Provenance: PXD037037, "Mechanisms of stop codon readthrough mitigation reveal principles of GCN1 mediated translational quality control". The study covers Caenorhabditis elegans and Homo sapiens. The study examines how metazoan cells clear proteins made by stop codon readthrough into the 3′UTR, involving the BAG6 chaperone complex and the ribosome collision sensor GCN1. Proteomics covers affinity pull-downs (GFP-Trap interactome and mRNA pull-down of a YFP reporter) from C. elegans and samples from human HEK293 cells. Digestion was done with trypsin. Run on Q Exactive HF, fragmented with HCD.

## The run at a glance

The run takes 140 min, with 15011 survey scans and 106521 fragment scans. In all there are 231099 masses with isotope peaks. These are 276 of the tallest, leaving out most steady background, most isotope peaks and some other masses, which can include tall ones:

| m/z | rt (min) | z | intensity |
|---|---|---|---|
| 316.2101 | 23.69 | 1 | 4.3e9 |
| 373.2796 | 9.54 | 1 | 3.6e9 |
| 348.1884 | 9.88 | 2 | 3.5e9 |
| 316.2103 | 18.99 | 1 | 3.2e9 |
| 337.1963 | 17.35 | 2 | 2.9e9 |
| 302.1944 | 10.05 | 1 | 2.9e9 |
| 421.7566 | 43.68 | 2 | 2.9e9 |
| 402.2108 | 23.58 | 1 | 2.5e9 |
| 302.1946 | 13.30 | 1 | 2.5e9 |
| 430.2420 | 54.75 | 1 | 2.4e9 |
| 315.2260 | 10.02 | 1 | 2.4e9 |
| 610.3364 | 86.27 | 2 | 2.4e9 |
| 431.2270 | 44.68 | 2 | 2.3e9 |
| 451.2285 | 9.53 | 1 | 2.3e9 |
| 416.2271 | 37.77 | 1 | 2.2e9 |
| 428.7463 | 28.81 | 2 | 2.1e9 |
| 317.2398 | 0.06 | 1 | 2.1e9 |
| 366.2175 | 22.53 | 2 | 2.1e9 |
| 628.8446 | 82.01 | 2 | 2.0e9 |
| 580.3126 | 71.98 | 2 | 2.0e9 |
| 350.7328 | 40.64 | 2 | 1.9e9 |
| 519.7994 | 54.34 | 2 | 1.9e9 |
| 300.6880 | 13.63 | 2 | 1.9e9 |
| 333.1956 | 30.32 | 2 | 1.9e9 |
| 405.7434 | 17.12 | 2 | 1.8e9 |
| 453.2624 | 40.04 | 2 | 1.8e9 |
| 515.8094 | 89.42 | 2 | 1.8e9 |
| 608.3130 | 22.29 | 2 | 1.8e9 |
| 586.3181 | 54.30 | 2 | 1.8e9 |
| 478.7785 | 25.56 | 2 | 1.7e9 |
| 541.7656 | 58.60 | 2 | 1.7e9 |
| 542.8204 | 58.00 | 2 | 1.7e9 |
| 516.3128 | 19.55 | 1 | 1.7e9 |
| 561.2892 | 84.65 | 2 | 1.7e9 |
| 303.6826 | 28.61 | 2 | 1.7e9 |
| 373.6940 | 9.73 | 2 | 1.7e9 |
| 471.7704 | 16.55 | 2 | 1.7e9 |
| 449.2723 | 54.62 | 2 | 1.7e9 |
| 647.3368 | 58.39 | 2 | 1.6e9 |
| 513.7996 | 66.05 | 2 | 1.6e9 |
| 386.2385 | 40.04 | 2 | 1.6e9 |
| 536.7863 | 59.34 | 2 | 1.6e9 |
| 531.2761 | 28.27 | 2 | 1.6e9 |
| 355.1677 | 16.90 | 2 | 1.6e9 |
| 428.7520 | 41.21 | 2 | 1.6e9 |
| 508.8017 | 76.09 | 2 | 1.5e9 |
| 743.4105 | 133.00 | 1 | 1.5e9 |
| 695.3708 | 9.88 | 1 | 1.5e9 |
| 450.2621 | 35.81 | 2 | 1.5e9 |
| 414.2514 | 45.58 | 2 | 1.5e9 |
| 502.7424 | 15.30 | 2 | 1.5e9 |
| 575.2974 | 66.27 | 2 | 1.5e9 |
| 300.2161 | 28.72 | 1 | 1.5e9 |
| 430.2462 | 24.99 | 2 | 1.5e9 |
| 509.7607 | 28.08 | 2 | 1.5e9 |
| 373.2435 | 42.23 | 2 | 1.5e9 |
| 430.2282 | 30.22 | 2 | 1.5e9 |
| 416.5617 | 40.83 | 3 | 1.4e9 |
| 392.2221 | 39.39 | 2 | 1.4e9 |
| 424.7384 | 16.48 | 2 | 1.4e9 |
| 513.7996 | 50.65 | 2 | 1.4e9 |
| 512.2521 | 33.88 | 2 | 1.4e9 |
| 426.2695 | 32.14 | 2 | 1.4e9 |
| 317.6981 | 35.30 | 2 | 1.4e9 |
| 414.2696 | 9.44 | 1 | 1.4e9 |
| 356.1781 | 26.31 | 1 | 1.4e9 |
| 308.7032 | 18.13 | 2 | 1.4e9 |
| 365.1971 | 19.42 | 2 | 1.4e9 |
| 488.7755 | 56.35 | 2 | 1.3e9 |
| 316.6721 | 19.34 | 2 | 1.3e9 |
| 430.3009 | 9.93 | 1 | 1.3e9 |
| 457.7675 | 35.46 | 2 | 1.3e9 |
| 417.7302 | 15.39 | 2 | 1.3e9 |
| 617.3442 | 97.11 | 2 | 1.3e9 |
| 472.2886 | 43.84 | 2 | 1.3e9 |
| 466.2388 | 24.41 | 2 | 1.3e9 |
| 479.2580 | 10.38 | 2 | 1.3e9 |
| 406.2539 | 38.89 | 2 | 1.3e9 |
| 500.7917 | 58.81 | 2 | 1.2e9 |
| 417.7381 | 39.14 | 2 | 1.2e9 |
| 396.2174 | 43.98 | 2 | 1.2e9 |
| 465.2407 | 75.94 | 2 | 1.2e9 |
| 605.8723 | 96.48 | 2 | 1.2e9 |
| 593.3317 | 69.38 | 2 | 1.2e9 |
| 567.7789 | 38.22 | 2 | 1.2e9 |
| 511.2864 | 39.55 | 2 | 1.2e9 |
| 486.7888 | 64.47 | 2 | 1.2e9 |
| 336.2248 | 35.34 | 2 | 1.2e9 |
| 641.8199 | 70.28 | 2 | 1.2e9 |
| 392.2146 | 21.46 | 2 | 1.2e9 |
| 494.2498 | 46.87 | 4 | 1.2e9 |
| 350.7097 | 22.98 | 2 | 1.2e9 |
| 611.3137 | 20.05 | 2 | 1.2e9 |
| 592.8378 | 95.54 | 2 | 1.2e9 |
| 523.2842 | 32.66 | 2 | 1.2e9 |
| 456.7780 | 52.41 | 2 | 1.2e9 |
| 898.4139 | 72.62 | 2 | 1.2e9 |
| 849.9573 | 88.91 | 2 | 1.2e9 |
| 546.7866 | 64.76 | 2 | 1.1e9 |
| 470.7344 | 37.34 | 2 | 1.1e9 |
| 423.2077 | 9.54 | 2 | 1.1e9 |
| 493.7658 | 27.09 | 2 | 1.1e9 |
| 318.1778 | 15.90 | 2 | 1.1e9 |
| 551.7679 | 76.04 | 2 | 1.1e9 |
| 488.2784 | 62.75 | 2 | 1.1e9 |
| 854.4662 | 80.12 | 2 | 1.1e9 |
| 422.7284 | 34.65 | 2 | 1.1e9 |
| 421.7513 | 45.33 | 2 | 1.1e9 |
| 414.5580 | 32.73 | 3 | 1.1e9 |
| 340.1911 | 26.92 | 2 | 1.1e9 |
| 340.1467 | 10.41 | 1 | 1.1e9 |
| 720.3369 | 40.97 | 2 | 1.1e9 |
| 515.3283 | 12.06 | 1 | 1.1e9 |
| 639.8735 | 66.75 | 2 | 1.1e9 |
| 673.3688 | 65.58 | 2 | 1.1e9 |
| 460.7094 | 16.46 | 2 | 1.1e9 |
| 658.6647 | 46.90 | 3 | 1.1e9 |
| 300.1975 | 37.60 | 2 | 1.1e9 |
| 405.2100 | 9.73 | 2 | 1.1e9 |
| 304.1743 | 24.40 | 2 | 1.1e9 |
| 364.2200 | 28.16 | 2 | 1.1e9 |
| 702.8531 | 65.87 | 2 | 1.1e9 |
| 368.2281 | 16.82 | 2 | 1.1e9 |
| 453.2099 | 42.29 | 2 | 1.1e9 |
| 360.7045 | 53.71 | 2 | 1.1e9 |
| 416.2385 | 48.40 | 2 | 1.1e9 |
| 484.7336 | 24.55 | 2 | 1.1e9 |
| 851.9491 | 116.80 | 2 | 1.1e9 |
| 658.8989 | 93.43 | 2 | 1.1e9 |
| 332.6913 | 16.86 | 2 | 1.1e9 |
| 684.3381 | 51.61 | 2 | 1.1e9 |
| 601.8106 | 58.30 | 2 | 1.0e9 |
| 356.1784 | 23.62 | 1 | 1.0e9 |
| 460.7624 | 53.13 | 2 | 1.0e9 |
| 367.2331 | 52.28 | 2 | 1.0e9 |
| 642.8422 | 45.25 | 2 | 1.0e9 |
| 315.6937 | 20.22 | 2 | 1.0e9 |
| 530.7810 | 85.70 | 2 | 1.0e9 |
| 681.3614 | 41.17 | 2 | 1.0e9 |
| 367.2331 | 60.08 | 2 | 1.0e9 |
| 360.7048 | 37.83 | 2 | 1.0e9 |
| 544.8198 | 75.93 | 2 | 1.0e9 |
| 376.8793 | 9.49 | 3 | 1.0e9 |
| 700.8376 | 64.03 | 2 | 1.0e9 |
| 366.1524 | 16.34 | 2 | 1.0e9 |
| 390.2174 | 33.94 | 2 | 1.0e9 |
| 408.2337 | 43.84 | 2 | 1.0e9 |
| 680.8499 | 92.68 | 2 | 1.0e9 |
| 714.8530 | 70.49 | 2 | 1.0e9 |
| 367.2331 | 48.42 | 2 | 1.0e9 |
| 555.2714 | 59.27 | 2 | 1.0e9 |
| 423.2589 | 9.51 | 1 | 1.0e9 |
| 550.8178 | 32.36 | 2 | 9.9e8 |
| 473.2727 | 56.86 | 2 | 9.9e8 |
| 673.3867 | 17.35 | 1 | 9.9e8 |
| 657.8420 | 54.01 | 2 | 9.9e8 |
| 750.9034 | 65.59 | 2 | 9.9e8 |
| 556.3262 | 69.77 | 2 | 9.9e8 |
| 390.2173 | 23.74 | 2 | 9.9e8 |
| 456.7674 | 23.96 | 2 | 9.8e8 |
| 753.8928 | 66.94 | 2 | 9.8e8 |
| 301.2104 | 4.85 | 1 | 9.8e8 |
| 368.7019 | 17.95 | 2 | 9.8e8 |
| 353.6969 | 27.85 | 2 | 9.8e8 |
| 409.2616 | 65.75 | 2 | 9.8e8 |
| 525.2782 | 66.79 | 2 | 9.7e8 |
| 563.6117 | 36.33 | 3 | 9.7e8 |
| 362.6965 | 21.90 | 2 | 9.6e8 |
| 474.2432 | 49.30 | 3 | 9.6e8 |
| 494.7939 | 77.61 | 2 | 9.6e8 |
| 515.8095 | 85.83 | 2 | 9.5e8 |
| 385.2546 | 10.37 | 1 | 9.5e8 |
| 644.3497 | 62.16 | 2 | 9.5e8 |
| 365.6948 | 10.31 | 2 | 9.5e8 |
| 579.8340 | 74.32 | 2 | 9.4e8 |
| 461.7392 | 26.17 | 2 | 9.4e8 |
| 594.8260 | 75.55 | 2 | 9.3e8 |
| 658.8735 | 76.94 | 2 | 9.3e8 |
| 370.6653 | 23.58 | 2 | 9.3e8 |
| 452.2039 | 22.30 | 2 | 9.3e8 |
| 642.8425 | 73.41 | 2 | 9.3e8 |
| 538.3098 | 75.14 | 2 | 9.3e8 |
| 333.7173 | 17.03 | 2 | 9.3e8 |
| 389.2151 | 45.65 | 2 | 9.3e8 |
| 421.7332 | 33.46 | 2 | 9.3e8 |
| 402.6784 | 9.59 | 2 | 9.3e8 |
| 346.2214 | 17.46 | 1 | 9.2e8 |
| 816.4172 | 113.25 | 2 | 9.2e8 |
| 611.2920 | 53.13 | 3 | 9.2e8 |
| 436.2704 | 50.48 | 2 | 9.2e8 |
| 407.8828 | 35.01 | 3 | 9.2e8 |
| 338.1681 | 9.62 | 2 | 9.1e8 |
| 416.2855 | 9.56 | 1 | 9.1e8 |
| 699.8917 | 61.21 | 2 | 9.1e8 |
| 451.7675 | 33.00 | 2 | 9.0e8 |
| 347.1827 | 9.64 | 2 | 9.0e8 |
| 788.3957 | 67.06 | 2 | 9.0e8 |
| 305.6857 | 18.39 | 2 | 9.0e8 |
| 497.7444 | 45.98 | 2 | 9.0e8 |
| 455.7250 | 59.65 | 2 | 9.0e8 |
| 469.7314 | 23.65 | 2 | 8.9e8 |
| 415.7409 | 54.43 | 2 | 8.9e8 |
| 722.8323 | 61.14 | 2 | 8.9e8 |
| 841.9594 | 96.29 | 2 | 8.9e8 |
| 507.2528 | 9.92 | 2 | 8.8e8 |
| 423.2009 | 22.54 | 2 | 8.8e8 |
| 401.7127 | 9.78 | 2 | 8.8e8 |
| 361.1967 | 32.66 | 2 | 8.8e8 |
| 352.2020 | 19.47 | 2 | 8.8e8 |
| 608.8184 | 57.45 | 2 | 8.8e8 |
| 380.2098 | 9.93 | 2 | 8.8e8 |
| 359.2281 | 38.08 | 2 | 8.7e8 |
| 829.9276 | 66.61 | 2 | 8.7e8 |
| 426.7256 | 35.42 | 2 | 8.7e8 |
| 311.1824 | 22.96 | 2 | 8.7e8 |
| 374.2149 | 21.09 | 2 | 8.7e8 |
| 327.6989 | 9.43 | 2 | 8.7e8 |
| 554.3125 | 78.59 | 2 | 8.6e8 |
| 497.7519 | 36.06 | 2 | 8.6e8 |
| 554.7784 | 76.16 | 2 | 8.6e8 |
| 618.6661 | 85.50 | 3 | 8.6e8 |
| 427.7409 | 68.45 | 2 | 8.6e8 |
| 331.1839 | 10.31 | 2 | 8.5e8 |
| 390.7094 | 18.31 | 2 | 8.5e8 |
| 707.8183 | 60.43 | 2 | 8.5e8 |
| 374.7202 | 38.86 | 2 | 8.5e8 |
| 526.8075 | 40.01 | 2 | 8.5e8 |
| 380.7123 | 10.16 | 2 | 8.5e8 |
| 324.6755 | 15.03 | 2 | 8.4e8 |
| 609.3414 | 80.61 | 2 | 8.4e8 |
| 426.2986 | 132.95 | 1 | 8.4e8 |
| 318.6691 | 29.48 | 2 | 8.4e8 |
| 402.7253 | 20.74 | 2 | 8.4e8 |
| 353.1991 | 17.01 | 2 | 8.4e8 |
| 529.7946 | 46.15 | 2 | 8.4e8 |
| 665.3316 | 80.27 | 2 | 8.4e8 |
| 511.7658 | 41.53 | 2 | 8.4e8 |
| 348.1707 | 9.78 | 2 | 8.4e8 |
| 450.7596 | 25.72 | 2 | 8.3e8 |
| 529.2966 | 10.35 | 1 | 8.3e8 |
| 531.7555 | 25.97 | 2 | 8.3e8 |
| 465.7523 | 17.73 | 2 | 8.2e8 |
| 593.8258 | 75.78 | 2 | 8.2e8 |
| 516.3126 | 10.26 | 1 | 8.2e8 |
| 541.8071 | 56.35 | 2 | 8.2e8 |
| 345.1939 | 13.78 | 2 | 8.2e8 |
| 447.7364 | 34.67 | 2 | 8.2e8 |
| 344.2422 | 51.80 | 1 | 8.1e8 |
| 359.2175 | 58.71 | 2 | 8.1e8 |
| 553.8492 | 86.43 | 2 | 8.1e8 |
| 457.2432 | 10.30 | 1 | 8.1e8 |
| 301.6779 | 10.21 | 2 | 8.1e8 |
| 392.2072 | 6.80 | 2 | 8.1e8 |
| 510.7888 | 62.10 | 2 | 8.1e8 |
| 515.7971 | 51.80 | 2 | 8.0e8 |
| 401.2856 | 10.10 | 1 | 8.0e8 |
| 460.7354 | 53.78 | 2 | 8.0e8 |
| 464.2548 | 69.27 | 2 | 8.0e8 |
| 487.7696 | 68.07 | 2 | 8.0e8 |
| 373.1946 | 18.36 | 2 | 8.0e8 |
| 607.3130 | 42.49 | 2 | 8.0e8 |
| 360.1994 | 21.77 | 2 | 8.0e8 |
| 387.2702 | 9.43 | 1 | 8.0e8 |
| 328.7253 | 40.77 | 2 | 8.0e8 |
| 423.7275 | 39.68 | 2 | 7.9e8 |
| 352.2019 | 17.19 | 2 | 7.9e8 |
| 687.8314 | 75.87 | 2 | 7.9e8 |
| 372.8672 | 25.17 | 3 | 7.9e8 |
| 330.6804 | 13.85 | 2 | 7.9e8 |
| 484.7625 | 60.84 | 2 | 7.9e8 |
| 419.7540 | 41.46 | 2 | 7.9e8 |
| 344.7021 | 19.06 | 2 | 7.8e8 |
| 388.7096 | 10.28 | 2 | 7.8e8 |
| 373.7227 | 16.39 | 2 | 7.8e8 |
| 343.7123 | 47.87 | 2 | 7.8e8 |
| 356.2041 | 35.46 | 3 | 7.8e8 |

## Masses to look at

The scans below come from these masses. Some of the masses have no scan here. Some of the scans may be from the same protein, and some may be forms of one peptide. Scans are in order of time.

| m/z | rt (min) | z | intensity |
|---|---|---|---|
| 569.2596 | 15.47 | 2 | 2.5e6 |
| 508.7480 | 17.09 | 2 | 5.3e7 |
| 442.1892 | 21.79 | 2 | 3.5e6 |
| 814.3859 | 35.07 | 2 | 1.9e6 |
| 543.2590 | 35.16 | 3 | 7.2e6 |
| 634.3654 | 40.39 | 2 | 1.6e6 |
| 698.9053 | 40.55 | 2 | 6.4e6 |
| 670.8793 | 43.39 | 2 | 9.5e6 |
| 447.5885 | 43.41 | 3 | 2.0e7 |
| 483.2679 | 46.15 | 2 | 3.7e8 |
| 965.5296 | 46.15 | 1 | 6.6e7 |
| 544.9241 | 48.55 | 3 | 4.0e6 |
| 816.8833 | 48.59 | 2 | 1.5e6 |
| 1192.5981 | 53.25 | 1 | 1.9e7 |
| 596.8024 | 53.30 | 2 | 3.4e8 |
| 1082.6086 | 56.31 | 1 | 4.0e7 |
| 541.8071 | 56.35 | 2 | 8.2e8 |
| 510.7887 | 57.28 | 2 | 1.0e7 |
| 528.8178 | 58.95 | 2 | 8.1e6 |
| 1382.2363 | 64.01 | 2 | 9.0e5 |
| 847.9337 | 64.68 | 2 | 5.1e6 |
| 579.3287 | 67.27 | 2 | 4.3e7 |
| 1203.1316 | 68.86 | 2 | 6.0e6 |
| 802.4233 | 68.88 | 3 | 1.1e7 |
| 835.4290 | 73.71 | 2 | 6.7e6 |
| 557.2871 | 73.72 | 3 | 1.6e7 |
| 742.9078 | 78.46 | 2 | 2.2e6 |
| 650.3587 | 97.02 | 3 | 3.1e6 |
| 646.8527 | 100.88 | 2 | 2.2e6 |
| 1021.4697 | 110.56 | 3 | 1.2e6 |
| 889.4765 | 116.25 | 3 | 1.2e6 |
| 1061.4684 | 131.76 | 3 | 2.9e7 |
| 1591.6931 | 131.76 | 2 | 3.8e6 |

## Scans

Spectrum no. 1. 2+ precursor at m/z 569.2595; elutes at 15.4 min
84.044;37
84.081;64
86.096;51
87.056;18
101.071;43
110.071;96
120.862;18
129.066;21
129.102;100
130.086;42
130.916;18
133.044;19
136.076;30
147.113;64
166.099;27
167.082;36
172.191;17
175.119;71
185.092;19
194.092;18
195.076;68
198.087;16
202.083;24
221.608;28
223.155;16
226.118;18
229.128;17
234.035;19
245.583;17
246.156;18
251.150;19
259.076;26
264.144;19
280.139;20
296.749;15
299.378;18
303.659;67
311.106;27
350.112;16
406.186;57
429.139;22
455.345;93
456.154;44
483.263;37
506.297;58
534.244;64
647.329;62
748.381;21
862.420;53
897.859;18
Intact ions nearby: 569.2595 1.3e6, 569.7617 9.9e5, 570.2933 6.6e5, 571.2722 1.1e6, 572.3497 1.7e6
Peptide call: QM(ox)NTLQC(cam)AR (firm, 99%)
From: Solute carrier family 25 member 33 (SLC25A33, Q9BSK2, Homo sapiens)
Labelled peaks: 84.044 = Q-NH3 immonium; 86.096 = L/I immonium; 87.056 = N immonium; 101.071 = a1; 133.044 = C(cam) immonium; 175.119 = y1; 229.128 = y2-NH3; 246.156 = y2; 259.076 = b2-NH3; 406.186 = y3; 534.244 = y4; 647.329 = y5; 748.381 = y6; 862.420 = y7

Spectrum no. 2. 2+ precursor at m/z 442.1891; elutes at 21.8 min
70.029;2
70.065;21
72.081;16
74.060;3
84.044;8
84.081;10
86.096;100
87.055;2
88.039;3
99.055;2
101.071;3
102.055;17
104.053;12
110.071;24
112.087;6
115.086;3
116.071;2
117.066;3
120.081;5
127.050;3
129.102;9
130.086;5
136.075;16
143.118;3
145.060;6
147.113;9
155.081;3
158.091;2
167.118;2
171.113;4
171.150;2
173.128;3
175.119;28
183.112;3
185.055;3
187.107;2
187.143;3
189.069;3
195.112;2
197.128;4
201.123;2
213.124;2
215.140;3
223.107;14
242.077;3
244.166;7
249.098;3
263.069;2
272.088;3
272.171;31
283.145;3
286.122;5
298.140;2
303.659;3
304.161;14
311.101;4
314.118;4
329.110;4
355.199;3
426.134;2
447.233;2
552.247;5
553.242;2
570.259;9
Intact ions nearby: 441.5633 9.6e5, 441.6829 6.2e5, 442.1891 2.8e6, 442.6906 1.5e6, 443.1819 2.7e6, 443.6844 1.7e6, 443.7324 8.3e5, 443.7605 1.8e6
Peptide call: unknown

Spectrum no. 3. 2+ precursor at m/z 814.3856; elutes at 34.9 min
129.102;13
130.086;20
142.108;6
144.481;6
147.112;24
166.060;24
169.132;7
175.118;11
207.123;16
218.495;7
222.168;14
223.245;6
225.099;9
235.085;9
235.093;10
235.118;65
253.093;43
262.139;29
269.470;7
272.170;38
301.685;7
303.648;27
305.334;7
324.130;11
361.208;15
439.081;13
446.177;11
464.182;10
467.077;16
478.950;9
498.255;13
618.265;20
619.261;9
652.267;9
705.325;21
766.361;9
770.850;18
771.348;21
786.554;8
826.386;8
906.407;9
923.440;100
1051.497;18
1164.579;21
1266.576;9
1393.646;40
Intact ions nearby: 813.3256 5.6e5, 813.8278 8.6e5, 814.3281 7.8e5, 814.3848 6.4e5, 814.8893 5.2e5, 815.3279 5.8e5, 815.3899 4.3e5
Peptide call: PHGGDLQPPAC(cam)PEPR (firm, 99%)
From: 4-hydroxybenzoate polyprenyltransferase, mitochondrial (COQ2, Q96H96, Homo sapiens)
Labelled peaks: 175.118 = y1; 207.123 = a2; 235.118 = b2; 272.170 = y2; 446.177 = b5-H2O; 464.182 = b5; 705.325 = b7; 826.386 = y7; 906.407 = y8-NH3; 923.440 = y8; 1051.497 = y9; 1164.579 = y10; 1393.646 = y13

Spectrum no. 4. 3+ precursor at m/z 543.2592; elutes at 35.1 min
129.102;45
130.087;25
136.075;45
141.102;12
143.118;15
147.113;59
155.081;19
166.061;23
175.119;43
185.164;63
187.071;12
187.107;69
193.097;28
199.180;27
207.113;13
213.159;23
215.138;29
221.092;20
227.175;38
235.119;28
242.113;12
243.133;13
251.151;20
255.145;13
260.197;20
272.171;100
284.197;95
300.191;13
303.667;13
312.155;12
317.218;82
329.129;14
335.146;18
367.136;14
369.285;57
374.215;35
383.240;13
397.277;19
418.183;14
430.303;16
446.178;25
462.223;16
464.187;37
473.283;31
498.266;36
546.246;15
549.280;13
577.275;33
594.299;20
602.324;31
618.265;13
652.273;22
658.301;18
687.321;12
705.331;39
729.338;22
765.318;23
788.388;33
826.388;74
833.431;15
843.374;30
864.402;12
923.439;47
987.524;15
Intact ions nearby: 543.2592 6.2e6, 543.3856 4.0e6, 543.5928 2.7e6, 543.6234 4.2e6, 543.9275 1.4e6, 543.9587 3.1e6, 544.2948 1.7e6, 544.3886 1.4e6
The same neutral mass as scan 3, at another charge and at about the same time. The peaks in common include that scan's b2, b5, b7, y1, y2, y7 and y8.
Peptide call: PHGGDLQPPAC(cam)PEPR (firm, 99%)
From: 4-hydroxybenzoate polyprenyltransferase, mitochondrial (COQ2, Q96H96, Homo sapiens)
Labelled peaks: 175.119 = y1; 235.119 = b2; 255.145 = y2-NH3; 272.171 = y2; 329.129 = PAC(cam) internal; 367.136 = HGGD internal; 446.178 = b5-H2O; 462.223 = y8++; 464.187 = b5; 498.266 = y4; 549.280 = a6; 577.275 = b6; 652.273 = PPAC(cam)PE internal; 658.301 = y5; 687.321 = b7-H2O; 705.331 = b7; 729.338 = y6; 826.388 = y7; 923.439 = y8

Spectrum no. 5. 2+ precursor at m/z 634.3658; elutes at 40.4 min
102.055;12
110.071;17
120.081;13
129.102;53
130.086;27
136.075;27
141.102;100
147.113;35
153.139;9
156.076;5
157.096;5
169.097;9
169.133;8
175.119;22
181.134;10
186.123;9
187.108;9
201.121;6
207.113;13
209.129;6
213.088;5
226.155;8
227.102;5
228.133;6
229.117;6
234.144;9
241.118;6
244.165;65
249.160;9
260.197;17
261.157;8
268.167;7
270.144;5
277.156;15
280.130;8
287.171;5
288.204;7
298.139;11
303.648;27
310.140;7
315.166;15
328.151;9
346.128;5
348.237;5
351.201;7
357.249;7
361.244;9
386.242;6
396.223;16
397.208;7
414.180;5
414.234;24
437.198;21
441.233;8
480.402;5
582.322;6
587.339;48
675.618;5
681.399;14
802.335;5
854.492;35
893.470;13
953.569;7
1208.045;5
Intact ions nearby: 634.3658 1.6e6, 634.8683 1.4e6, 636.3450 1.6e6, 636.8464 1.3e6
Peptide call: K(cam)EVPAVPETLK (fair, 70%)
From: Large ribosomal subunit protein uL30 (RPL7, P18124, Homo sapiens), if the peptide is right
Labelled peaks: 102.055 = E immonium; 129.102 = y1-H2O; 130.086 = y1-NH3; 147.113 = y1; 260.197 = y2; 268.167 = VPA internal; 287.171 = a2; 298.139 = b2-NH3; 310.140 = PET-H2O internal; 315.166 = b2; 328.151 = PET internal; 361.244 = y3; 386.242 = a3; 396.223 = b3-H2O; 397.208 = b3-NH3; 414.234 = b3; 441.233 = PETL internal; 582.322 = b5; 587.339 = y5; 854.492 = y8; 953.569 = y9

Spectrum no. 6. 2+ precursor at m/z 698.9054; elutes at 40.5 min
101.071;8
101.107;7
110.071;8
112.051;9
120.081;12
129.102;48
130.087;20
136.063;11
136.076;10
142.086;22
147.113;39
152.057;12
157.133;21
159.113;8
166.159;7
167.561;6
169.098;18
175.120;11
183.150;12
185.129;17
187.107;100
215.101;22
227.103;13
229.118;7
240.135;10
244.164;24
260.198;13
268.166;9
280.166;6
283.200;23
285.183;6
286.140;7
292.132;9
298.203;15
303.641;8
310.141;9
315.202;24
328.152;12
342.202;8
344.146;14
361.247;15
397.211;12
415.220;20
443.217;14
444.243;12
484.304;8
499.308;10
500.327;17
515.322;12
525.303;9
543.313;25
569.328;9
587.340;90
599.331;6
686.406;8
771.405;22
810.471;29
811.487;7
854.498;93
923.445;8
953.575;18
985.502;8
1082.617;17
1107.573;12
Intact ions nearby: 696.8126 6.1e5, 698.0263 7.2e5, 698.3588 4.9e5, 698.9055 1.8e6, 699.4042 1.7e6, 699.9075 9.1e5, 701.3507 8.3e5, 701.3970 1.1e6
Peptide call: K(cm)KEVPAVPETLK (fair, 65%); alternatively KK(cm)EVPAVPETLK (speculative, 10%)
From: Large ribosomal subunit protein uL30 (RPL7, P18124, Homo sapiens), if the peptide is right
Labelled peaks, assuming the first: 101.107 = K immonium; 129.102 = y1-H2O; 130.087 = y1-NH3; 147.113 = y1; 159.113 = a1; 260.198 = y2; 268.166 = VPA internal; 310.141 = PET-H2O internal; 315.202 = b2; 328.152 = PET internal; 361.247 = y3; 444.243 = b3; 515.322 = a4; 525.303 = b4-H2O; 543.313 = b4; 569.328 = y5-H2O; 587.340 = y5; 686.406 = y6; 810.471 = b7; 854.498 = y8; 953.575 = y9; 1082.617 = y10

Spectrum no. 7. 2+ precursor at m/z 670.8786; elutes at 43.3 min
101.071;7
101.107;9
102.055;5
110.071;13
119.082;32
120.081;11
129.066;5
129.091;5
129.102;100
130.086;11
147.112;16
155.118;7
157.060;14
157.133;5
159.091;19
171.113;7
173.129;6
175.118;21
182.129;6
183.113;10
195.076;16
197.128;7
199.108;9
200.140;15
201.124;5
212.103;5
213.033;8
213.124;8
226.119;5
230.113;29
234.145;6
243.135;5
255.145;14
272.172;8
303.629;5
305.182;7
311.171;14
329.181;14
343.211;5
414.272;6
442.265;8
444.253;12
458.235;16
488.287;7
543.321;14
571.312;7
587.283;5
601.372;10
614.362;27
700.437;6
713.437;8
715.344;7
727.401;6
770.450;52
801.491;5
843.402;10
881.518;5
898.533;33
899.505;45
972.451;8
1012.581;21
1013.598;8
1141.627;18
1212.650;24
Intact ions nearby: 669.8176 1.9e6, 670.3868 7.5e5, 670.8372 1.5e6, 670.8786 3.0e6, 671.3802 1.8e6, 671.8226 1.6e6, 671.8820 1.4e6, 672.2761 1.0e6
Peptide call: KAELEGVAVTAPR (firm, 99%)
From: Coiled-coil domain-containing protein 9 (CCDC9, Q9Y3X0, Homo sapiens)
Labelled peaks: 101.107 = a1; 102.055 = E immonium; 171.113 = VA internal; 173.129 = VT-CO internal; 175.118 = y1; 182.129 = b2-H2O; 183.113 = b2-NH3; 200.140 = b2; 201.124 = VT internal; 243.135 = EL internal; 255.145 = y2-NH3; 272.172 = y2; 311.171 = b3-H2O; 329.181 = b3; 343.211 = y3; 414.272 = a4; 442.265 = b4; 444.253 = y4; 543.321 = y5; 571.312 = b5; 614.362 = y6; 713.437 = y7; 727.401 = b7; 770.450 = y8; 899.505 = y9; 1012.581 = y10; 1141.627 = y11; 1212.650 = y12

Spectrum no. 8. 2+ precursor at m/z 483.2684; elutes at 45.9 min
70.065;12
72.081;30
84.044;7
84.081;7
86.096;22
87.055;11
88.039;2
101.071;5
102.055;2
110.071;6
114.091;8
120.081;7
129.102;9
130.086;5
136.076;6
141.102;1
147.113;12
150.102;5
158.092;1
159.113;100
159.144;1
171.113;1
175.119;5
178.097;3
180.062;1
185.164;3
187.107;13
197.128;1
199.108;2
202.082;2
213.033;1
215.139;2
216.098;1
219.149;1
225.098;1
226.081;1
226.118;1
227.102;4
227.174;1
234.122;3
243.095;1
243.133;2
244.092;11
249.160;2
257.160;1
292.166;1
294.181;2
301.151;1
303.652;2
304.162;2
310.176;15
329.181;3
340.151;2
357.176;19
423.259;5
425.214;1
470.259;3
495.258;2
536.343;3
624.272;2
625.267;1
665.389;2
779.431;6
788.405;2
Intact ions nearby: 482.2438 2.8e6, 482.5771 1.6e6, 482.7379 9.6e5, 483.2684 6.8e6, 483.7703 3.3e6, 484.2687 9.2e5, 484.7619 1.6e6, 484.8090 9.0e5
Peptide call: SVNELIYK (firm, 99%)
From: Large ribosomal subunit protein uL30 (RPL7, P18124, Homo sapiens)
Labelled peaks: 72.081 = V immonium; 84.044 = E-H2O immonium; 84.081 = K-NH3 immonium; 86.096 = L/I immonium; 87.055 = N immonium; 102.055 = E immonium; 129.102 = y1-H2O; 130.086 = y1-NH3; 136.076 = Y immonium; 147.113 = y1; 159.113 = a2; 187.107 = b2; 215.139 = EL-CO internal; 216.098 = NE-CO internal; 226.081 = NE-H2O internal; 227.174 = LI internal; 243.133 = EL internal; 244.092 = NE internal; 292.166 = y2-H2O; 301.151 = b3; 310.176 = y2; 357.176 = NEL internal; 423.259 = y3; 470.259 = NELI internal; 536.343 = y4; 665.389 = y5; 779.431 = y6

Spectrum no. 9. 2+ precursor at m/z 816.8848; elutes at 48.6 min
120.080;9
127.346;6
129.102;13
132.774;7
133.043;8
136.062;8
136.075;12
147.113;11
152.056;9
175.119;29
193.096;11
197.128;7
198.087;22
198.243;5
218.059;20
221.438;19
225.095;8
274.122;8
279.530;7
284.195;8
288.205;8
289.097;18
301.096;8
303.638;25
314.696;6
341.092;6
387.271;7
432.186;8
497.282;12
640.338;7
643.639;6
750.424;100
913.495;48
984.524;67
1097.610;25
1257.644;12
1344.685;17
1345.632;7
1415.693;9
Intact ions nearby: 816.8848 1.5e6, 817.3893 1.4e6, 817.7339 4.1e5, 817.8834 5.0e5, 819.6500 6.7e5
Peptide call: GC(cam)ASC(cam)IAYPHEVIR (firm, 99%)
From: Solute carrier family 25 member 33 (SLC25A33, Q9BSK2, Homo sapiens)
Labelled peaks: 133.043 = C(cam) immonium; 136.075 = Y immonium; 175.119 = y1; 218.059 = b2; 274.122 = C(cam)I internal; 288.205 = y2; 289.097 = b3; 387.271 = y3; 750.424 = y6; 913.495 = y7; 984.524 = y8; 1097.610 = y9; 1257.644 = y10; 1344.685 = y11; 1415.693 = y12

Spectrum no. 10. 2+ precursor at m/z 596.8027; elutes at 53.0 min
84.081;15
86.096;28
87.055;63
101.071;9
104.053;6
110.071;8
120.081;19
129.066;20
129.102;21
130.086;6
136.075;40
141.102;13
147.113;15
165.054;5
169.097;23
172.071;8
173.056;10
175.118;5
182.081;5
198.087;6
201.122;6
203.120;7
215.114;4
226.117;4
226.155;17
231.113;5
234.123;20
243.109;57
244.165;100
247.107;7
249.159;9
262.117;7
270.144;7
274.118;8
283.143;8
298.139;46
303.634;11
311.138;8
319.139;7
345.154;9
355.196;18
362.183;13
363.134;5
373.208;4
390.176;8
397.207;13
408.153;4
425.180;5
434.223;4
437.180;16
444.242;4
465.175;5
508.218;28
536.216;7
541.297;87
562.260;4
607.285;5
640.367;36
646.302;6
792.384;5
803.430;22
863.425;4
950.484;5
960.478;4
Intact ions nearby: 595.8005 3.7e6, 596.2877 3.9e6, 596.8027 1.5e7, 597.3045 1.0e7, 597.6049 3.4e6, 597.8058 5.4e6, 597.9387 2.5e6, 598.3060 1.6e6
Peptide call: AGNFYVPAEPK (firm, 99%)
From: Large ribosomal subunit protein uL30 (RPL7, P18124, Homo sapiens)
Labelled peaks: 84.081 = K-NH3 immonium; 87.055 = N immonium; 101.071 = a2; 120.081 = F immonium; 129.066 = b2; 129.102 = y1-H2O; 130.086 = y1-NH3; 136.075 = Y immonium; 141.102 = PA-CO internal; 147.113 = y1; 169.097 = PA internal; 172.071 = GN internal; 215.114 = a3; 226.155 = y2-H2O; 234.123 = NF-CO internal; 243.109 = b3; 244.165 = y2; 262.117 = NF internal; 283.143 = FY-CO internal; 298.139 = PAE internal; 311.138 = FY internal; 319.139 = GNF internal; 355.196 = y3-H2O; 362.183 = a4; 373.208 = y3; 390.176 = b4; 397.207 = VPAE internal; 425.180 = NFY internal; 444.242 = y4; 536.216 = b5-NH3; 541.297 = y5; 640.367 = y6; 803.430 = y7

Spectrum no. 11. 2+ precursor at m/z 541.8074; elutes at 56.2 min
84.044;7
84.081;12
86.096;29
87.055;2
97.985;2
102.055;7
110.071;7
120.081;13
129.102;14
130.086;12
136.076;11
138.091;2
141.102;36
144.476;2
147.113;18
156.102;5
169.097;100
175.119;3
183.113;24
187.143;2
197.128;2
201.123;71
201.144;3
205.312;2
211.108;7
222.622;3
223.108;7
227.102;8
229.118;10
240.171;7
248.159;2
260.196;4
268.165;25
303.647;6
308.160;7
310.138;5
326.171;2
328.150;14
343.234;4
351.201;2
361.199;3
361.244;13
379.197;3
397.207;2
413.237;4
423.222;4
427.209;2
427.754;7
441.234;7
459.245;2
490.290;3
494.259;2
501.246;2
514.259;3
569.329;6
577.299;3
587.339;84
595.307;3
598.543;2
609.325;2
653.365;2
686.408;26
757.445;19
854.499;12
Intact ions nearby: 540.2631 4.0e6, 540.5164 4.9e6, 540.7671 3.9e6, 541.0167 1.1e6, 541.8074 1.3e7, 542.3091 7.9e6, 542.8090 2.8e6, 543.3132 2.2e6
Peptide call: EVPAVPETLK (firm, 99%)
From: Large ribosomal subunit protein uL30 (RPL7, P18124, Homo sapiens)
Labelled peaks: 84.044 = E-H2O immonium; 84.081 = K-NH3 immonium; 86.096 = L/I immonium; 102.055 = a1; 129.102 = y1-H2O; 130.086 = y1-NH3; 141.102 = PA-CO internal; 147.113 = y1; 169.097 = PA internal; 197.128 = VP internal; 201.123 = a2; 211.108 = b2-H2O; 227.102 = PE internal; 229.118 = b2; 260.196 = y2; 268.165 = VPA internal; 308.160 = b3-H2O; 310.138 = PET-H2O internal; 326.171 = b3; 328.150 = PET internal; 343.234 = y3-H2O; 361.244 = y3; 379.197 = b4-H2O; 397.207 = b4; 427.754 = y8++; 441.234 = PETL internal; 490.290 = y4; 494.259 = PAVPE internal; 569.329 = y5-H2O; 587.339 = y5; 595.307 = PAVPET internal; 686.408 = y6; 757.445 = y7; 854.499 = y8

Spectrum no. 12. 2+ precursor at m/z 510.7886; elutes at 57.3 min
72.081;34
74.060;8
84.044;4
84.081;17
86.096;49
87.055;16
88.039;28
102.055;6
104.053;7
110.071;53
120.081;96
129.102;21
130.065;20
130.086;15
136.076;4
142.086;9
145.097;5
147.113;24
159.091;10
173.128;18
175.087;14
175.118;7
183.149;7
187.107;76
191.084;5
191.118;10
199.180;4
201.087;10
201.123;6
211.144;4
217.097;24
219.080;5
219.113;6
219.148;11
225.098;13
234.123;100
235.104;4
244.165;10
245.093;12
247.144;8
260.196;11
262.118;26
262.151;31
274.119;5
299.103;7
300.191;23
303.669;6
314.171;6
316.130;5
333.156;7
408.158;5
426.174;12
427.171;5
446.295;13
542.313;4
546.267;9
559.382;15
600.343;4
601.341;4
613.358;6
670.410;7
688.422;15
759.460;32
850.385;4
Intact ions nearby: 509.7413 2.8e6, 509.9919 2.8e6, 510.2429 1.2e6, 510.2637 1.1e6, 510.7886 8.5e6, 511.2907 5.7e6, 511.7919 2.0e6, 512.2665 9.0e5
Peptide call: NFAELK(cm)IK (fair, 75%)
From: Large ribosomal subunit protein uL30 (RPL7, P18124, Homo sapiens), if the peptide is right
Labelled peaks: 84.044 = E-H2O immonium; 84.081 = K-NH3 immonium; 86.096 = L/I immonium; 87.055 = a1; 102.055 = E immonium; 120.081 = F immonium; 129.102 = y1-H2O; 130.086 = y1-NH3; 147.113 = y1; 191.118 = FA-CO internal; 201.087 = AE internal; 219.113 = FA internal; 234.123 = a2; 245.093 = b2-NH3; 260.196 = y2; 262.118 = b2; 300.191 = LK(cm) internal; 314.171 = AEL internal; 316.130 = b3-NH3; 333.156 = b3; 446.295 = y3; 542.313 = ELK(cm)I internal; 559.382 = y4; 670.410 = y5-H2O; 688.422 = y5; 759.460 = y6

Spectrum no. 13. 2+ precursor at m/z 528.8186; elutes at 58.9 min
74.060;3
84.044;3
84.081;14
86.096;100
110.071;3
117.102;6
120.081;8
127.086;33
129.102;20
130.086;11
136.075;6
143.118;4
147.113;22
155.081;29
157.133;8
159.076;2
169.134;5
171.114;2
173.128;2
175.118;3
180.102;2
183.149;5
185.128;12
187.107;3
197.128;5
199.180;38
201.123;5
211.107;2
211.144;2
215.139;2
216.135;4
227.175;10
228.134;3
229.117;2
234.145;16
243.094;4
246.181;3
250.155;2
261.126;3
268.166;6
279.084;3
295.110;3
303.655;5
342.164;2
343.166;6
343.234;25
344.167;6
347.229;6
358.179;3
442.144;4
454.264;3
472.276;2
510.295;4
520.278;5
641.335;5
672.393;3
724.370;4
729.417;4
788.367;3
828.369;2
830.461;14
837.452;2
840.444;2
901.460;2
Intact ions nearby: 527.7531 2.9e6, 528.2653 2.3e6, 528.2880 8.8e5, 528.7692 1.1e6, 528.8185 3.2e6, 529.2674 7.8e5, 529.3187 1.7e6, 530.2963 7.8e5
Peptide call: LLTGSLEPVK (firm, 99%)
From: Transcription termination factor 3, mitochondrial (MTERF3, Q96E29, Homo sapiens)
Labelled peaks: 74.060 = T immonium; 84.044 = E-H2O immonium; 84.081 = K-NH3 immonium; 86.096 = L/I immonium; 129.102 = y1-H2O; 130.086 = y1-NH3; 147.113 = y1; 159.076 = TG internal; 169.134 = PV-CO internal; 173.128 = SL-CO internal; 197.128 = PV internal; 199.180 = a2; 201.123 = SL internal; 215.139 = LT internal; 227.175 = b2; 246.181 = y2; 343.234 = y3; 454.264 = b5-H2O; 472.276 = b5; 672.393 = y6; 729.417 = y7; 830.461 = y8
Probably co-isolated: GPLM(ox)MYISK (2+), giving 155.081 = b2; 234.145 = y2; 268.166 = b3; 347.229 = y3; 510.295 = y4; 641.335 = y5; 788.367 = y6

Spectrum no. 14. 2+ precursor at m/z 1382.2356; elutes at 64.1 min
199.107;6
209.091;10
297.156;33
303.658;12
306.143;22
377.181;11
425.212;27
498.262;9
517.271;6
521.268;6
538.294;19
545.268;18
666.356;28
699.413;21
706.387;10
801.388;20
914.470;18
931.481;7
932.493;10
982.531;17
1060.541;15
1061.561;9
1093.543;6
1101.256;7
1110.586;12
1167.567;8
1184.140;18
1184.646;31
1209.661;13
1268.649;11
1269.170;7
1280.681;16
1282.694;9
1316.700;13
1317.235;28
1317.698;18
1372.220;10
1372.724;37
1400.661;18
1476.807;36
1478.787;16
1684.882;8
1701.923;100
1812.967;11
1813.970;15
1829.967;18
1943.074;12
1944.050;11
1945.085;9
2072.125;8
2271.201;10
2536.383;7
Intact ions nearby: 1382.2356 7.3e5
Peptide call: EPPAPAQQLQPQPVAVQGPEPARVEK selected as M+2 (good, 90%)
From: Putative divalent cation/proton antiporter TMEM165 (TMEM165, Q9HC07, Homo sapiens)
Labelled peaks: 199.107 = a2; 209.091 = b2-H2O; 297.156 = PAQ internal; 306.143 = b3-H2O; 377.181 = b4-H2O; 425.212 = PAQQ internal; 498.262 = QQLQ internal; 538.294 = PAQQL internal; 545.268 = b6-H2O; 666.356 = PAQQLQ internal; 699.413 = y6; 801.388 = b8-H2O; 914.470 = b9-H2O; 932.493 = b9; 982.531 = y9; 1060.541 = b10; 1093.543 = y10-NH3; 1110.586 = y10; 1184.140 = y22++; 1184.646 = y22++ isotope; 1209.661 = y11; 1268.649 = b12-NH3; 1280.681 = y12; 1316.700 = y25++; 1372.220 = p-H2O++; 1372.724 = p-NH3++; 1476.807 = y14; 1684.882 = y16-NH3; 1701.923 = y16; 1812.967 = y17-NH3; 1813.970 = y17-NH3 isotope; 1829.967 = y17; 1943.074 = y18

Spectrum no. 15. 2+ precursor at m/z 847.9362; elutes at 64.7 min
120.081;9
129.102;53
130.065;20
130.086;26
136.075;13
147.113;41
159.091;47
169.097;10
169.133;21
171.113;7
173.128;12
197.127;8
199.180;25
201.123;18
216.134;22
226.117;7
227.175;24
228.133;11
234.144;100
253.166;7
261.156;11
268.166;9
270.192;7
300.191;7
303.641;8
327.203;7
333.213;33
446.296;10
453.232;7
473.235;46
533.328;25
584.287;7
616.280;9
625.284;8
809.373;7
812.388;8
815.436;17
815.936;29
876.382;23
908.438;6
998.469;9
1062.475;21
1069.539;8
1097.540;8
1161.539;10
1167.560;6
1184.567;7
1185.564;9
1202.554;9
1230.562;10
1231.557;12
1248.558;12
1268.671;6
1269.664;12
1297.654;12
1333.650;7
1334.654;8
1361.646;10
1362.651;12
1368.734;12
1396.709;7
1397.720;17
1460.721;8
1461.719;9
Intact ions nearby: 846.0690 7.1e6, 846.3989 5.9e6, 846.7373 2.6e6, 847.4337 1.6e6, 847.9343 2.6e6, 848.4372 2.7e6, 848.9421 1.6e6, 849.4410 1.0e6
Peptide call: LREM(ox)ESNWVSLVSK selected as M+1 (firm, 99%)
From: Pre-mRNA-splicing factor SPF27 (BCAS2, O75934, Homo sapiens)
Labelled peaks: 129.102 = y1-H2O; 130.086 = y1-NH3; 147.113 = y1; 159.091 = W immonium; 173.128 = SL-CO internal; 201.123 = SL internal; 216.134 = y2-H2O; 234.144 = y2; 253.166 = b2-NH3; 270.192 = b2; 300.191 = VSL internal; 333.213 = y3; 446.296 = y4; 533.328 = y5; 616.280 = b10-NH3++; 812.388 = b7-CH4SO; 815.436 = p-CH4SO++; 815.936 = p-CH4SO++ isotope; 876.382 = b7; 998.469 = b8-CH4SO; 1062.475 = b8; 1097.540 = b9-CH4SO; 1161.539 = b9; 1184.567 = b10-CH4SO; 1185.564 = b10-CH4SO isotope; 1230.562 = b10-H2O; 1231.557 = b10-H2O isotope; 1248.558 = b10; 1297.654 = b11-CH4SO; 1333.650 = a11; 1334.654 = a11 isotope; 1361.646 = b11; 1362.651 = b11 isotope; 1460.721 = b12; 1461.719 = b12 isotope

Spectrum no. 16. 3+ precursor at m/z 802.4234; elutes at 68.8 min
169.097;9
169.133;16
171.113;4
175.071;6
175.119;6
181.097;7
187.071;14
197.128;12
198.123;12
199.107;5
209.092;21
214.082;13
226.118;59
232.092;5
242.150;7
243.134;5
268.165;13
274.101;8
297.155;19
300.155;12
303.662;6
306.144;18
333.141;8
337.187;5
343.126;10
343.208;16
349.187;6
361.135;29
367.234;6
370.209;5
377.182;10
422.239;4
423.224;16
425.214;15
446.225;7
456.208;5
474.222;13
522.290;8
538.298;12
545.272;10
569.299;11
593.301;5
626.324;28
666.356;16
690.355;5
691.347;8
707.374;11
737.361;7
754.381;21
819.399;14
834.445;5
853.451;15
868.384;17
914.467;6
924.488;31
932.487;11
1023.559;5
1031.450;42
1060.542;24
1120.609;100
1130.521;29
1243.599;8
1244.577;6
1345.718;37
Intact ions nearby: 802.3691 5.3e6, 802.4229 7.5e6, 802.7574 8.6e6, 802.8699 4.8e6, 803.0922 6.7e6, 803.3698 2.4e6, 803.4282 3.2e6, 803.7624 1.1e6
Peptide call: EPPAPAQQLQPQPVAVQGPEPAR (firm, 99%)
From: Putative divalent cation/proton antiporter TMEM165 (TMEM165, Q9HC07, Homo sapiens)
Labelled peaks: 169.097 = PA internal; 169.133 = PV-CO internal; 171.113 = VA internal; 175.119 = y1; 197.128 = PV internal; 198.123 = QP-CO internal; 199.107 = a2; 209.092 = b2-H2O; 226.118 = QP internal; 242.150 = QL internal; 268.165 = PVA internal; 297.155 = PAQ internal; 306.144 = b3-H2O; 337.187 = PAPA internal; 343.208 = y3; 367.234 = PVAV internal; 370.209 = QQL internal; 377.182 = b4-H2O; 422.239 = PQPV internal; 425.214 = PAQQ internal; 538.298 = PAQQL internal; 545.272 = b6-H2O; 569.299 = y5; 593.301 = PAPAQQ internal; 626.324 = y6; 666.356 = PAQQLQ internal; 691.347 = b7; 737.361 = y7-NH3; 754.381 = y7; 819.399 = b8; 853.451 = y8; 914.467 = b9-H2O; 924.488 = y9; 932.487 = b9; 1023.559 = y10; 1060.542 = b10; 1120.609 = y11; 1345.718 = y13

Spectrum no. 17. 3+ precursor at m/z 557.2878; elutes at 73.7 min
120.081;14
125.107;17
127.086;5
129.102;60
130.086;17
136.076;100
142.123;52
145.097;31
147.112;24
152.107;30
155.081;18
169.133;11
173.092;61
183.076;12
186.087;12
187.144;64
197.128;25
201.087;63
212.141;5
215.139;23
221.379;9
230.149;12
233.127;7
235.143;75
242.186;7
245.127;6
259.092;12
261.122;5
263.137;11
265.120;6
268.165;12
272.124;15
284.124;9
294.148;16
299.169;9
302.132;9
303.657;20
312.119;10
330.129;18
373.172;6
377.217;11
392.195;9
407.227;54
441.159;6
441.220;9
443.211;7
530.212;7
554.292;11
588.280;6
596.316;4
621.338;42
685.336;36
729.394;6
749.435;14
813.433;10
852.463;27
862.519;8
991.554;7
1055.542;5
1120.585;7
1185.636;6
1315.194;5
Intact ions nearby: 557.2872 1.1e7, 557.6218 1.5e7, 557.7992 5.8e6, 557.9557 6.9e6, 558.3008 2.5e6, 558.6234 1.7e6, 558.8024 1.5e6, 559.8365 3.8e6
Peptide call: LTAEAEELKPFFM(ox)K (firm, 99%)
From: Sterol O-acyltransferase 1 (SOAT1, P35610, Homo sapiens)
Labelled peaks: 120.081 = F immonium; 129.102 = y1-H2O; 130.086 = y1-NH3; 147.112 = y1; 187.144 = a2; 197.128 = b2-H2O; 215.139 = b2; 230.149 = y2-CH4SO; 268.165 = b3-H2O; 272.124 = AEA internal; 284.124 = TAE-H2O internal; 294.148 = y2; 302.132 = TAE internal; 312.119 = EAE-H2O internal; 330.129 = EAE internal; 373.172 = TAEA internal; 377.217 = y3-CH4SO; 392.195 = PFF internal; 407.227 = y6++; 441.220 = y3; 443.211 = AEEL internal; 588.280 = y4; 621.338 = y5-CH4SO; 685.336 = y5; 749.435 = y6-CH4SO; 813.433 = y6; 862.519 = y7-CH4SO; 991.554 = y8-CH4SO; 1055.542 = y8

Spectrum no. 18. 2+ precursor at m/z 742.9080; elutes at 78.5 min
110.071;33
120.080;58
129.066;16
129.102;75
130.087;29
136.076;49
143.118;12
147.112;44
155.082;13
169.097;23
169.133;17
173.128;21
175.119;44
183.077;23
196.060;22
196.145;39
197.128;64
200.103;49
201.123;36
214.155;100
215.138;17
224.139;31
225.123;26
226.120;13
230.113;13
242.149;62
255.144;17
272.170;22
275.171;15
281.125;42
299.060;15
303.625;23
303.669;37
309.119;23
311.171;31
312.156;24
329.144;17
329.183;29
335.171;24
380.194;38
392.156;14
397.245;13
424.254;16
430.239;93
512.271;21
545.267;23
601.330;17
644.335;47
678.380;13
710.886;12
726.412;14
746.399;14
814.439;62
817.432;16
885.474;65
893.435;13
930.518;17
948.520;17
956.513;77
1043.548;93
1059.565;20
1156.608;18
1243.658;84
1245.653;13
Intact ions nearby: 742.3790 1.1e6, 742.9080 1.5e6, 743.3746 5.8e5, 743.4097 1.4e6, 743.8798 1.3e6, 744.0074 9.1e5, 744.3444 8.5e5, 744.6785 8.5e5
Peptide call: QLSLSAAAVVDSAPR (firm, 99%)
From: 4-hydroxybenzoate polyprenyltransferase, mitochondrial (COQ2, Q96H96, Homo sapiens)
Labelled peaks: 169.097 = AP internal; 173.128 = LS-CO internal; 175.119 = y1; 201.123 = LS internal; 214.155 = a2; 224.139 = b2-H2O; 225.123 = b2-NH3; 230.113 = SAA internal; 242.149 = b2; 255.144 = y2-NH3; 272.170 = y2; 311.171 = b3-H2O; 312.156 = b3-NH3; 329.183 = b3; 424.254 = b4-H2O; 430.239 = y4; 512.271 = b5-NH3; 545.267 = y5; 644.335 = y6; 814.439 = y8; 885.474 = y9; 956.513 = y10; 1043.548 = y11; 1243.658 = y13

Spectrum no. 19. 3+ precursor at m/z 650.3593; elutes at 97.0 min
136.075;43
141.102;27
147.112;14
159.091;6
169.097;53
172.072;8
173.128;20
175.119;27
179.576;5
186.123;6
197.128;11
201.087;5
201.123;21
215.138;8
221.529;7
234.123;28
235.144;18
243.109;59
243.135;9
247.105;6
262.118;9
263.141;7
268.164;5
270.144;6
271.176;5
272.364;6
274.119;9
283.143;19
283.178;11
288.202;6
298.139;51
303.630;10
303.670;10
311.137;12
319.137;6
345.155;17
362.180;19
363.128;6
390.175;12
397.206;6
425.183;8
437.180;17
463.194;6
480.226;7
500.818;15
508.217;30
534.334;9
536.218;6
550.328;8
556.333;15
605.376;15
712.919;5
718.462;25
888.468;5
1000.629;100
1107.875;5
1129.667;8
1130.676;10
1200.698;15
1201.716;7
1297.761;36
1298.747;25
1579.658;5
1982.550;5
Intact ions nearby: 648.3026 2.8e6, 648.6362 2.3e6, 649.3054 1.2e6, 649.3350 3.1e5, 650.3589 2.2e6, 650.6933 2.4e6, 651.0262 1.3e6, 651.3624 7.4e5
Against scan 10, the neutral mass is about 756.47 Da heavier. Shared peaks include that scan's b3 and b4. Moved by the same mass: that scan's y2 to 1000.629 (y8 here), y3 to 1129.667 (y9 here), y4 to 1200.698 (y10 here), y5 to 1297.761 (y11 here).
Peptide call: AGNFYVPAEPK(cam)LAFVIR (fair, 75%)
From: Large ribosomal subunit protein uL30 (RPL7, P18124, Homo sapiens), if the peptide is right
Labelled peaks: 136.075 = Y immonium; 175.119 = y1; 243.109 = b3; 268.164 = VPA internal; 271.176 = y2-NH3; 288.202 = y2; 298.139 = PAE internal; 319.137 = GNF internal; 362.180 = a4; 390.175 = b4; 397.206 = VPAE internal; 425.183 = NFY internal; 500.818 = y8++; 534.334 = y4; 536.218 = b5-NH3; 556.333 = y9-H2O++; 605.376 = y5; 718.462 = y6; 1000.629 = y8; 1129.667 = y9; 1130.676 = y9 isotope; 1200.698 = y10; 1297.761 = y11

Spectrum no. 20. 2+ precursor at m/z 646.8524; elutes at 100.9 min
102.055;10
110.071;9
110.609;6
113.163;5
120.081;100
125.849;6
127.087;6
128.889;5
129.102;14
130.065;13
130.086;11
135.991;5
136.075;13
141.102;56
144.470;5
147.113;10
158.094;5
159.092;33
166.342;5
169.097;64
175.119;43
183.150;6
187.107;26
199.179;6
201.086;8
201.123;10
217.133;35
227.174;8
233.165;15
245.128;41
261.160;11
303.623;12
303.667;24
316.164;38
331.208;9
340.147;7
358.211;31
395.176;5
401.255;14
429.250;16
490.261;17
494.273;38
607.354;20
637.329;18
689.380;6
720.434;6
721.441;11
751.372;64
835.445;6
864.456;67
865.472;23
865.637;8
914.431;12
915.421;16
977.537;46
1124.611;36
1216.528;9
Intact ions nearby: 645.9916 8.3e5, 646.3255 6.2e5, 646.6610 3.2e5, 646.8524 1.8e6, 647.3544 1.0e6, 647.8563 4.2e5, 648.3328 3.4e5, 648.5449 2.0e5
Peptide call: APFLLNFSVER (firm, 99%)
From: Transcription termination factor 3, mitochondrial (MTERF3, Q96E29, Homo sapiens)
Labelled peaks: 102.055 = E immonium; 120.081 = F immonium; 141.102 = a2; 158.094 = y1-NH3; 169.097 = b2; 175.119 = y1; 187.107 = SV internal; 199.179 = LL-CO internal; 217.133 = PF-CO internal; 227.174 = LL internal; 233.165 = FL-CO internal; 245.128 = PF internal; 261.160 = FL internal; 316.164 = b3; 358.211 = PFL internal; 401.255 = a4; 429.250 = b4; 490.261 = y4; 637.329 = y5; 751.372 = y6; 864.456 = y7; 977.537 = y8; 1124.611 = y9

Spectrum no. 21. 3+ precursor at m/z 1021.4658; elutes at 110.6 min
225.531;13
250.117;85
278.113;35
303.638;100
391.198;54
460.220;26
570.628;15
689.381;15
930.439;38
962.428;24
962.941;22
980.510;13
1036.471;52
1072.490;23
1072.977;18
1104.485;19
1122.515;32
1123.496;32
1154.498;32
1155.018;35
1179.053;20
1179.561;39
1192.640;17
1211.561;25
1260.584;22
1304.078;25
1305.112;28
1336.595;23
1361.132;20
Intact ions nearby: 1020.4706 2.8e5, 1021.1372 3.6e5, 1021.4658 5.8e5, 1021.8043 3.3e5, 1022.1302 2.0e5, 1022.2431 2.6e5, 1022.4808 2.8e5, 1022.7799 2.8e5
Peptide call: NYLSYLTAPDYSAFETDIM(ox)RN(deam)EFER (fair, 65%)
From: Pre-mRNA-splicing factor SPF27 (BCAS2, O75934, Homo sapiens), if the peptide is right
Labelled peaks: 250.117 = a2; 278.113 = b2; 391.198 = b3; 460.220 = b4-H2O; 962.941 = y15++; 1072.490 = y18-CH4SO++; 1104.485 = y18++; 1155.018 = y19++; 1211.561 = y20++; 1336.595 = y22++

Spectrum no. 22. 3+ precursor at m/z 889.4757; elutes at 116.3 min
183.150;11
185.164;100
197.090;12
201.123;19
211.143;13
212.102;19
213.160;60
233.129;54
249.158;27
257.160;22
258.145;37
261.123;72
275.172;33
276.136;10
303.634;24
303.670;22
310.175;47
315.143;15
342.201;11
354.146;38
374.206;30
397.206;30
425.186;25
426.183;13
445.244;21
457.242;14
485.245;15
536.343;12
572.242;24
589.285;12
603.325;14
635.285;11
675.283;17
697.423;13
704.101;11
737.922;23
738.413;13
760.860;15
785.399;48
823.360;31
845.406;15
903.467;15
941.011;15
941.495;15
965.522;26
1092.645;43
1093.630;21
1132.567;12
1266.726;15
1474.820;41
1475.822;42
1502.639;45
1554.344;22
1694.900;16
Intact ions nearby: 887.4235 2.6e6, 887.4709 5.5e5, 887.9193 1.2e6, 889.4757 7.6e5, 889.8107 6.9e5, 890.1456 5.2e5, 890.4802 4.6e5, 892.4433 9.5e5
Peptide call: no confident match

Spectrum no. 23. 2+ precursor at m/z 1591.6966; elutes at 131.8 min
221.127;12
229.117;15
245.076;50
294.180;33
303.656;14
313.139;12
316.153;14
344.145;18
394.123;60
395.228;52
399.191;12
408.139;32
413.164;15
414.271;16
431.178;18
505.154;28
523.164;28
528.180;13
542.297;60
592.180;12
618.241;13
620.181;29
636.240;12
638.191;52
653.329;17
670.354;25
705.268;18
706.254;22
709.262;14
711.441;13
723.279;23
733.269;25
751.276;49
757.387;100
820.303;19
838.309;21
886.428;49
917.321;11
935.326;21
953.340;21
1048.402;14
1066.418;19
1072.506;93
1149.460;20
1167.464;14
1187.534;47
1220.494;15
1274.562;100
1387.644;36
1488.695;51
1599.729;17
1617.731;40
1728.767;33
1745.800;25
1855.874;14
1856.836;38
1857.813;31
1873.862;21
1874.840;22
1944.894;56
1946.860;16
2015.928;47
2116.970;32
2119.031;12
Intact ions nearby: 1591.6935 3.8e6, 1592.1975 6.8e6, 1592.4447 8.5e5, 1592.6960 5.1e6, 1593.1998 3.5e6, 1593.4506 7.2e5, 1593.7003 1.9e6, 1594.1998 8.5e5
Peptide call: DEYDDLSDLTAAQQETLSDWESQFTFK (firm, 99%)
From: Membrane-associated progesterone receptor component 1 (PGRMC1, O00264, Homo sapiens)
Labelled peaks: 229.117 = DL internal; 245.076 = b2; 294.180 = y2; 344.145 = DDL internal; 394.123 = YDD internal; 395.228 = y3; 408.139 = b3; 431.178 = DDLS internal; 505.154 = b4-H2O; 523.164 = b4; 542.297 = y4; 620.181 = b5-H2O; 638.191 = b5; 653.329 = y5-NH3; 670.354 = y5; 723.279 = a6; 733.269 = b6-H2O; 751.276 = b6; 757.387 = y6; 820.303 = b7-H2O; 838.309 = b7; 886.428 = y7; 935.326 = b8-H2O; 953.340 = b8; 1048.402 = b9-H2O; 1066.418 = b9; 1072.506 = y8; 1149.460 = b10-H2O; 1167.464 = b10; 1187.534 = y9; 1220.494 = b11-H2O; 1274.562 = y10; 1387.644 = y11; 1488.695 = y12; 1599.729 = y13-H2O; 1617.731 = y13; 1728.767 = y14-NH3; 1745.800 = y14; 1856.836 = y15-NH3; 1873.862 = y15; 1944.894 = y16; 2015.928 = y17; 2116.970 = y18

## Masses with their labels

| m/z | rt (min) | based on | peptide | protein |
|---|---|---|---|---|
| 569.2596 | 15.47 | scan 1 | QM(ox)NTLQC(cam)AR | SLC25A33 |
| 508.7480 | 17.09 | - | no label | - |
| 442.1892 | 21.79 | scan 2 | no label | - |
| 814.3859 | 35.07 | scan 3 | PHGGDLQPPAC(cam)PEPR | COQ2 |
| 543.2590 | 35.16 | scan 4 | PHGGDLQPPAC(cam)PEPR | COQ2 |
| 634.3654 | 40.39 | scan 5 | K(cam)EVPAVPETLK (uncertain) | RPL7, if the peptide is right |
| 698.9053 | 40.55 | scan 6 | K(cm)KEVPAVPETLK (uncertain) | RPL7, if the peptide is right |
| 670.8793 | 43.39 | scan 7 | KAELEGVAVTAPR | CCDC9 |
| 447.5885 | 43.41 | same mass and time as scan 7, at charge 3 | KAELEGVAVTAPR | CCDC9 |
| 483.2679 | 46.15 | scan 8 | SVNELIYK | RPL7 |
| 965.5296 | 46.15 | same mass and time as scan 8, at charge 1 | SVNELIYK | RPL7 |
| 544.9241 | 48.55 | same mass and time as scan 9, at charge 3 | GC(cam)ASC(cam)IAYPHEVIR | SLC25A33 |
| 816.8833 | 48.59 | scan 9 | GC(cam)ASC(cam)IAYPHEVIR | SLC25A33 |
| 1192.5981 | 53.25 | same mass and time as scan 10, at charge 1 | AGNFYVPAEPK | RPL7 |
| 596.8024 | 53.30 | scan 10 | AGNFYVPAEPK | RPL7 |
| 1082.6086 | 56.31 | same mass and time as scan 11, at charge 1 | EVPAVPETLK | RPL7 |
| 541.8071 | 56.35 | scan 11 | EVPAVPETLK | RPL7 |
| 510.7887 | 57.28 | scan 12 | NFAELK(cm)IK (uncertain) | RPL7, if the peptide is right |
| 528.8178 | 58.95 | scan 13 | LLTGSLEPVK | MTERF3 |
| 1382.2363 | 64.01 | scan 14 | EPPAPAQQLQPQPVAVQGPEPARVEK selected as M+2 | TMEM165 |
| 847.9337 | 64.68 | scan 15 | LREM(ox)ESNWVSLVSK selected as M+1 | BCAS2 |
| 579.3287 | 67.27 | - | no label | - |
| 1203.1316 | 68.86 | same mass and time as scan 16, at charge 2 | EPPAPAQQLQPQPVAVQGPEPAR | TMEM165 |
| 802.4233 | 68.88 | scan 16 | EPPAPAQQLQPQPVAVQGPEPAR | TMEM165 |
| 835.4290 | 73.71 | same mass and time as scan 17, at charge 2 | LTAEAEELKPFFM(ox)K | SOAT1 |
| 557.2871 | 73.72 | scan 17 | LTAEAEELKPFFM(ox)K | SOAT1 |
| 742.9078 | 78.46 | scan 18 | QLSLSAAAVVDSAPR | COQ2 |
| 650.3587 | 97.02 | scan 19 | AGNFYVPAEPK(cam)LAFVIR (uncertain) | RPL7, if the peptide is right |
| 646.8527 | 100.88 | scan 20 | APFLLNFSVER | MTERF3 |
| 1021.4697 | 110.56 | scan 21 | NYLSYLTAPDYSAFETDIM(ox)RN(deam)EFER (uncertain) | BCAS2, if the peptide is right |
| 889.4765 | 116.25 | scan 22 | no label | - |
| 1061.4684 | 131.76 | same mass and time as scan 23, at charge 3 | DEYDDLSDLTAAQQETLSDWESQFTFK | PGRMC1 |
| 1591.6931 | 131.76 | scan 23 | DEYDDLSDLTAAQQETLSDWESQFTFK | PGRMC1 |

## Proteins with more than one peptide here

- Scans 1 and 9: 2 peptides of Solute carrier family 25 member 33 (SLC25A33, Q9BSK2, Homo sapiens). These scans cover residues 167-175 and 245-258 of its 321 residues.
- Scans 3, 4 and 18: 2 peptides of 4-hydroxybenzoate polyprenyltransferase, mitochondrial (COQ2, Q96H96, Homo sapiens). These scans cover residues 38-52 and 55-69 of its 371 residues.
- Scans 8, 10 and 11: 3 peptides of Large ribosomal subunit protein uL30 (RPL7, P18124, Homo sapiens). These scans cover residues 10-19, 78-88 and 149-156 of its 248 residues. Scans 5, 6, 12 and 19 may belong here too.
- Scans 13 and 20: 2 peptides of Transcription termination factor 3, mitochondrial (MTERF3, Q96E29, Homo sapiens). These scans cover residues 247-257 and 286-295 of its 417 residues.
- Scans 14 and 16: 2 peptides of Putative divalent cation/proton antiporter TMEM165 (TMEM165, Q9HC07, Homo sapiens). These scans cover residues 45-70 of its 324 residues.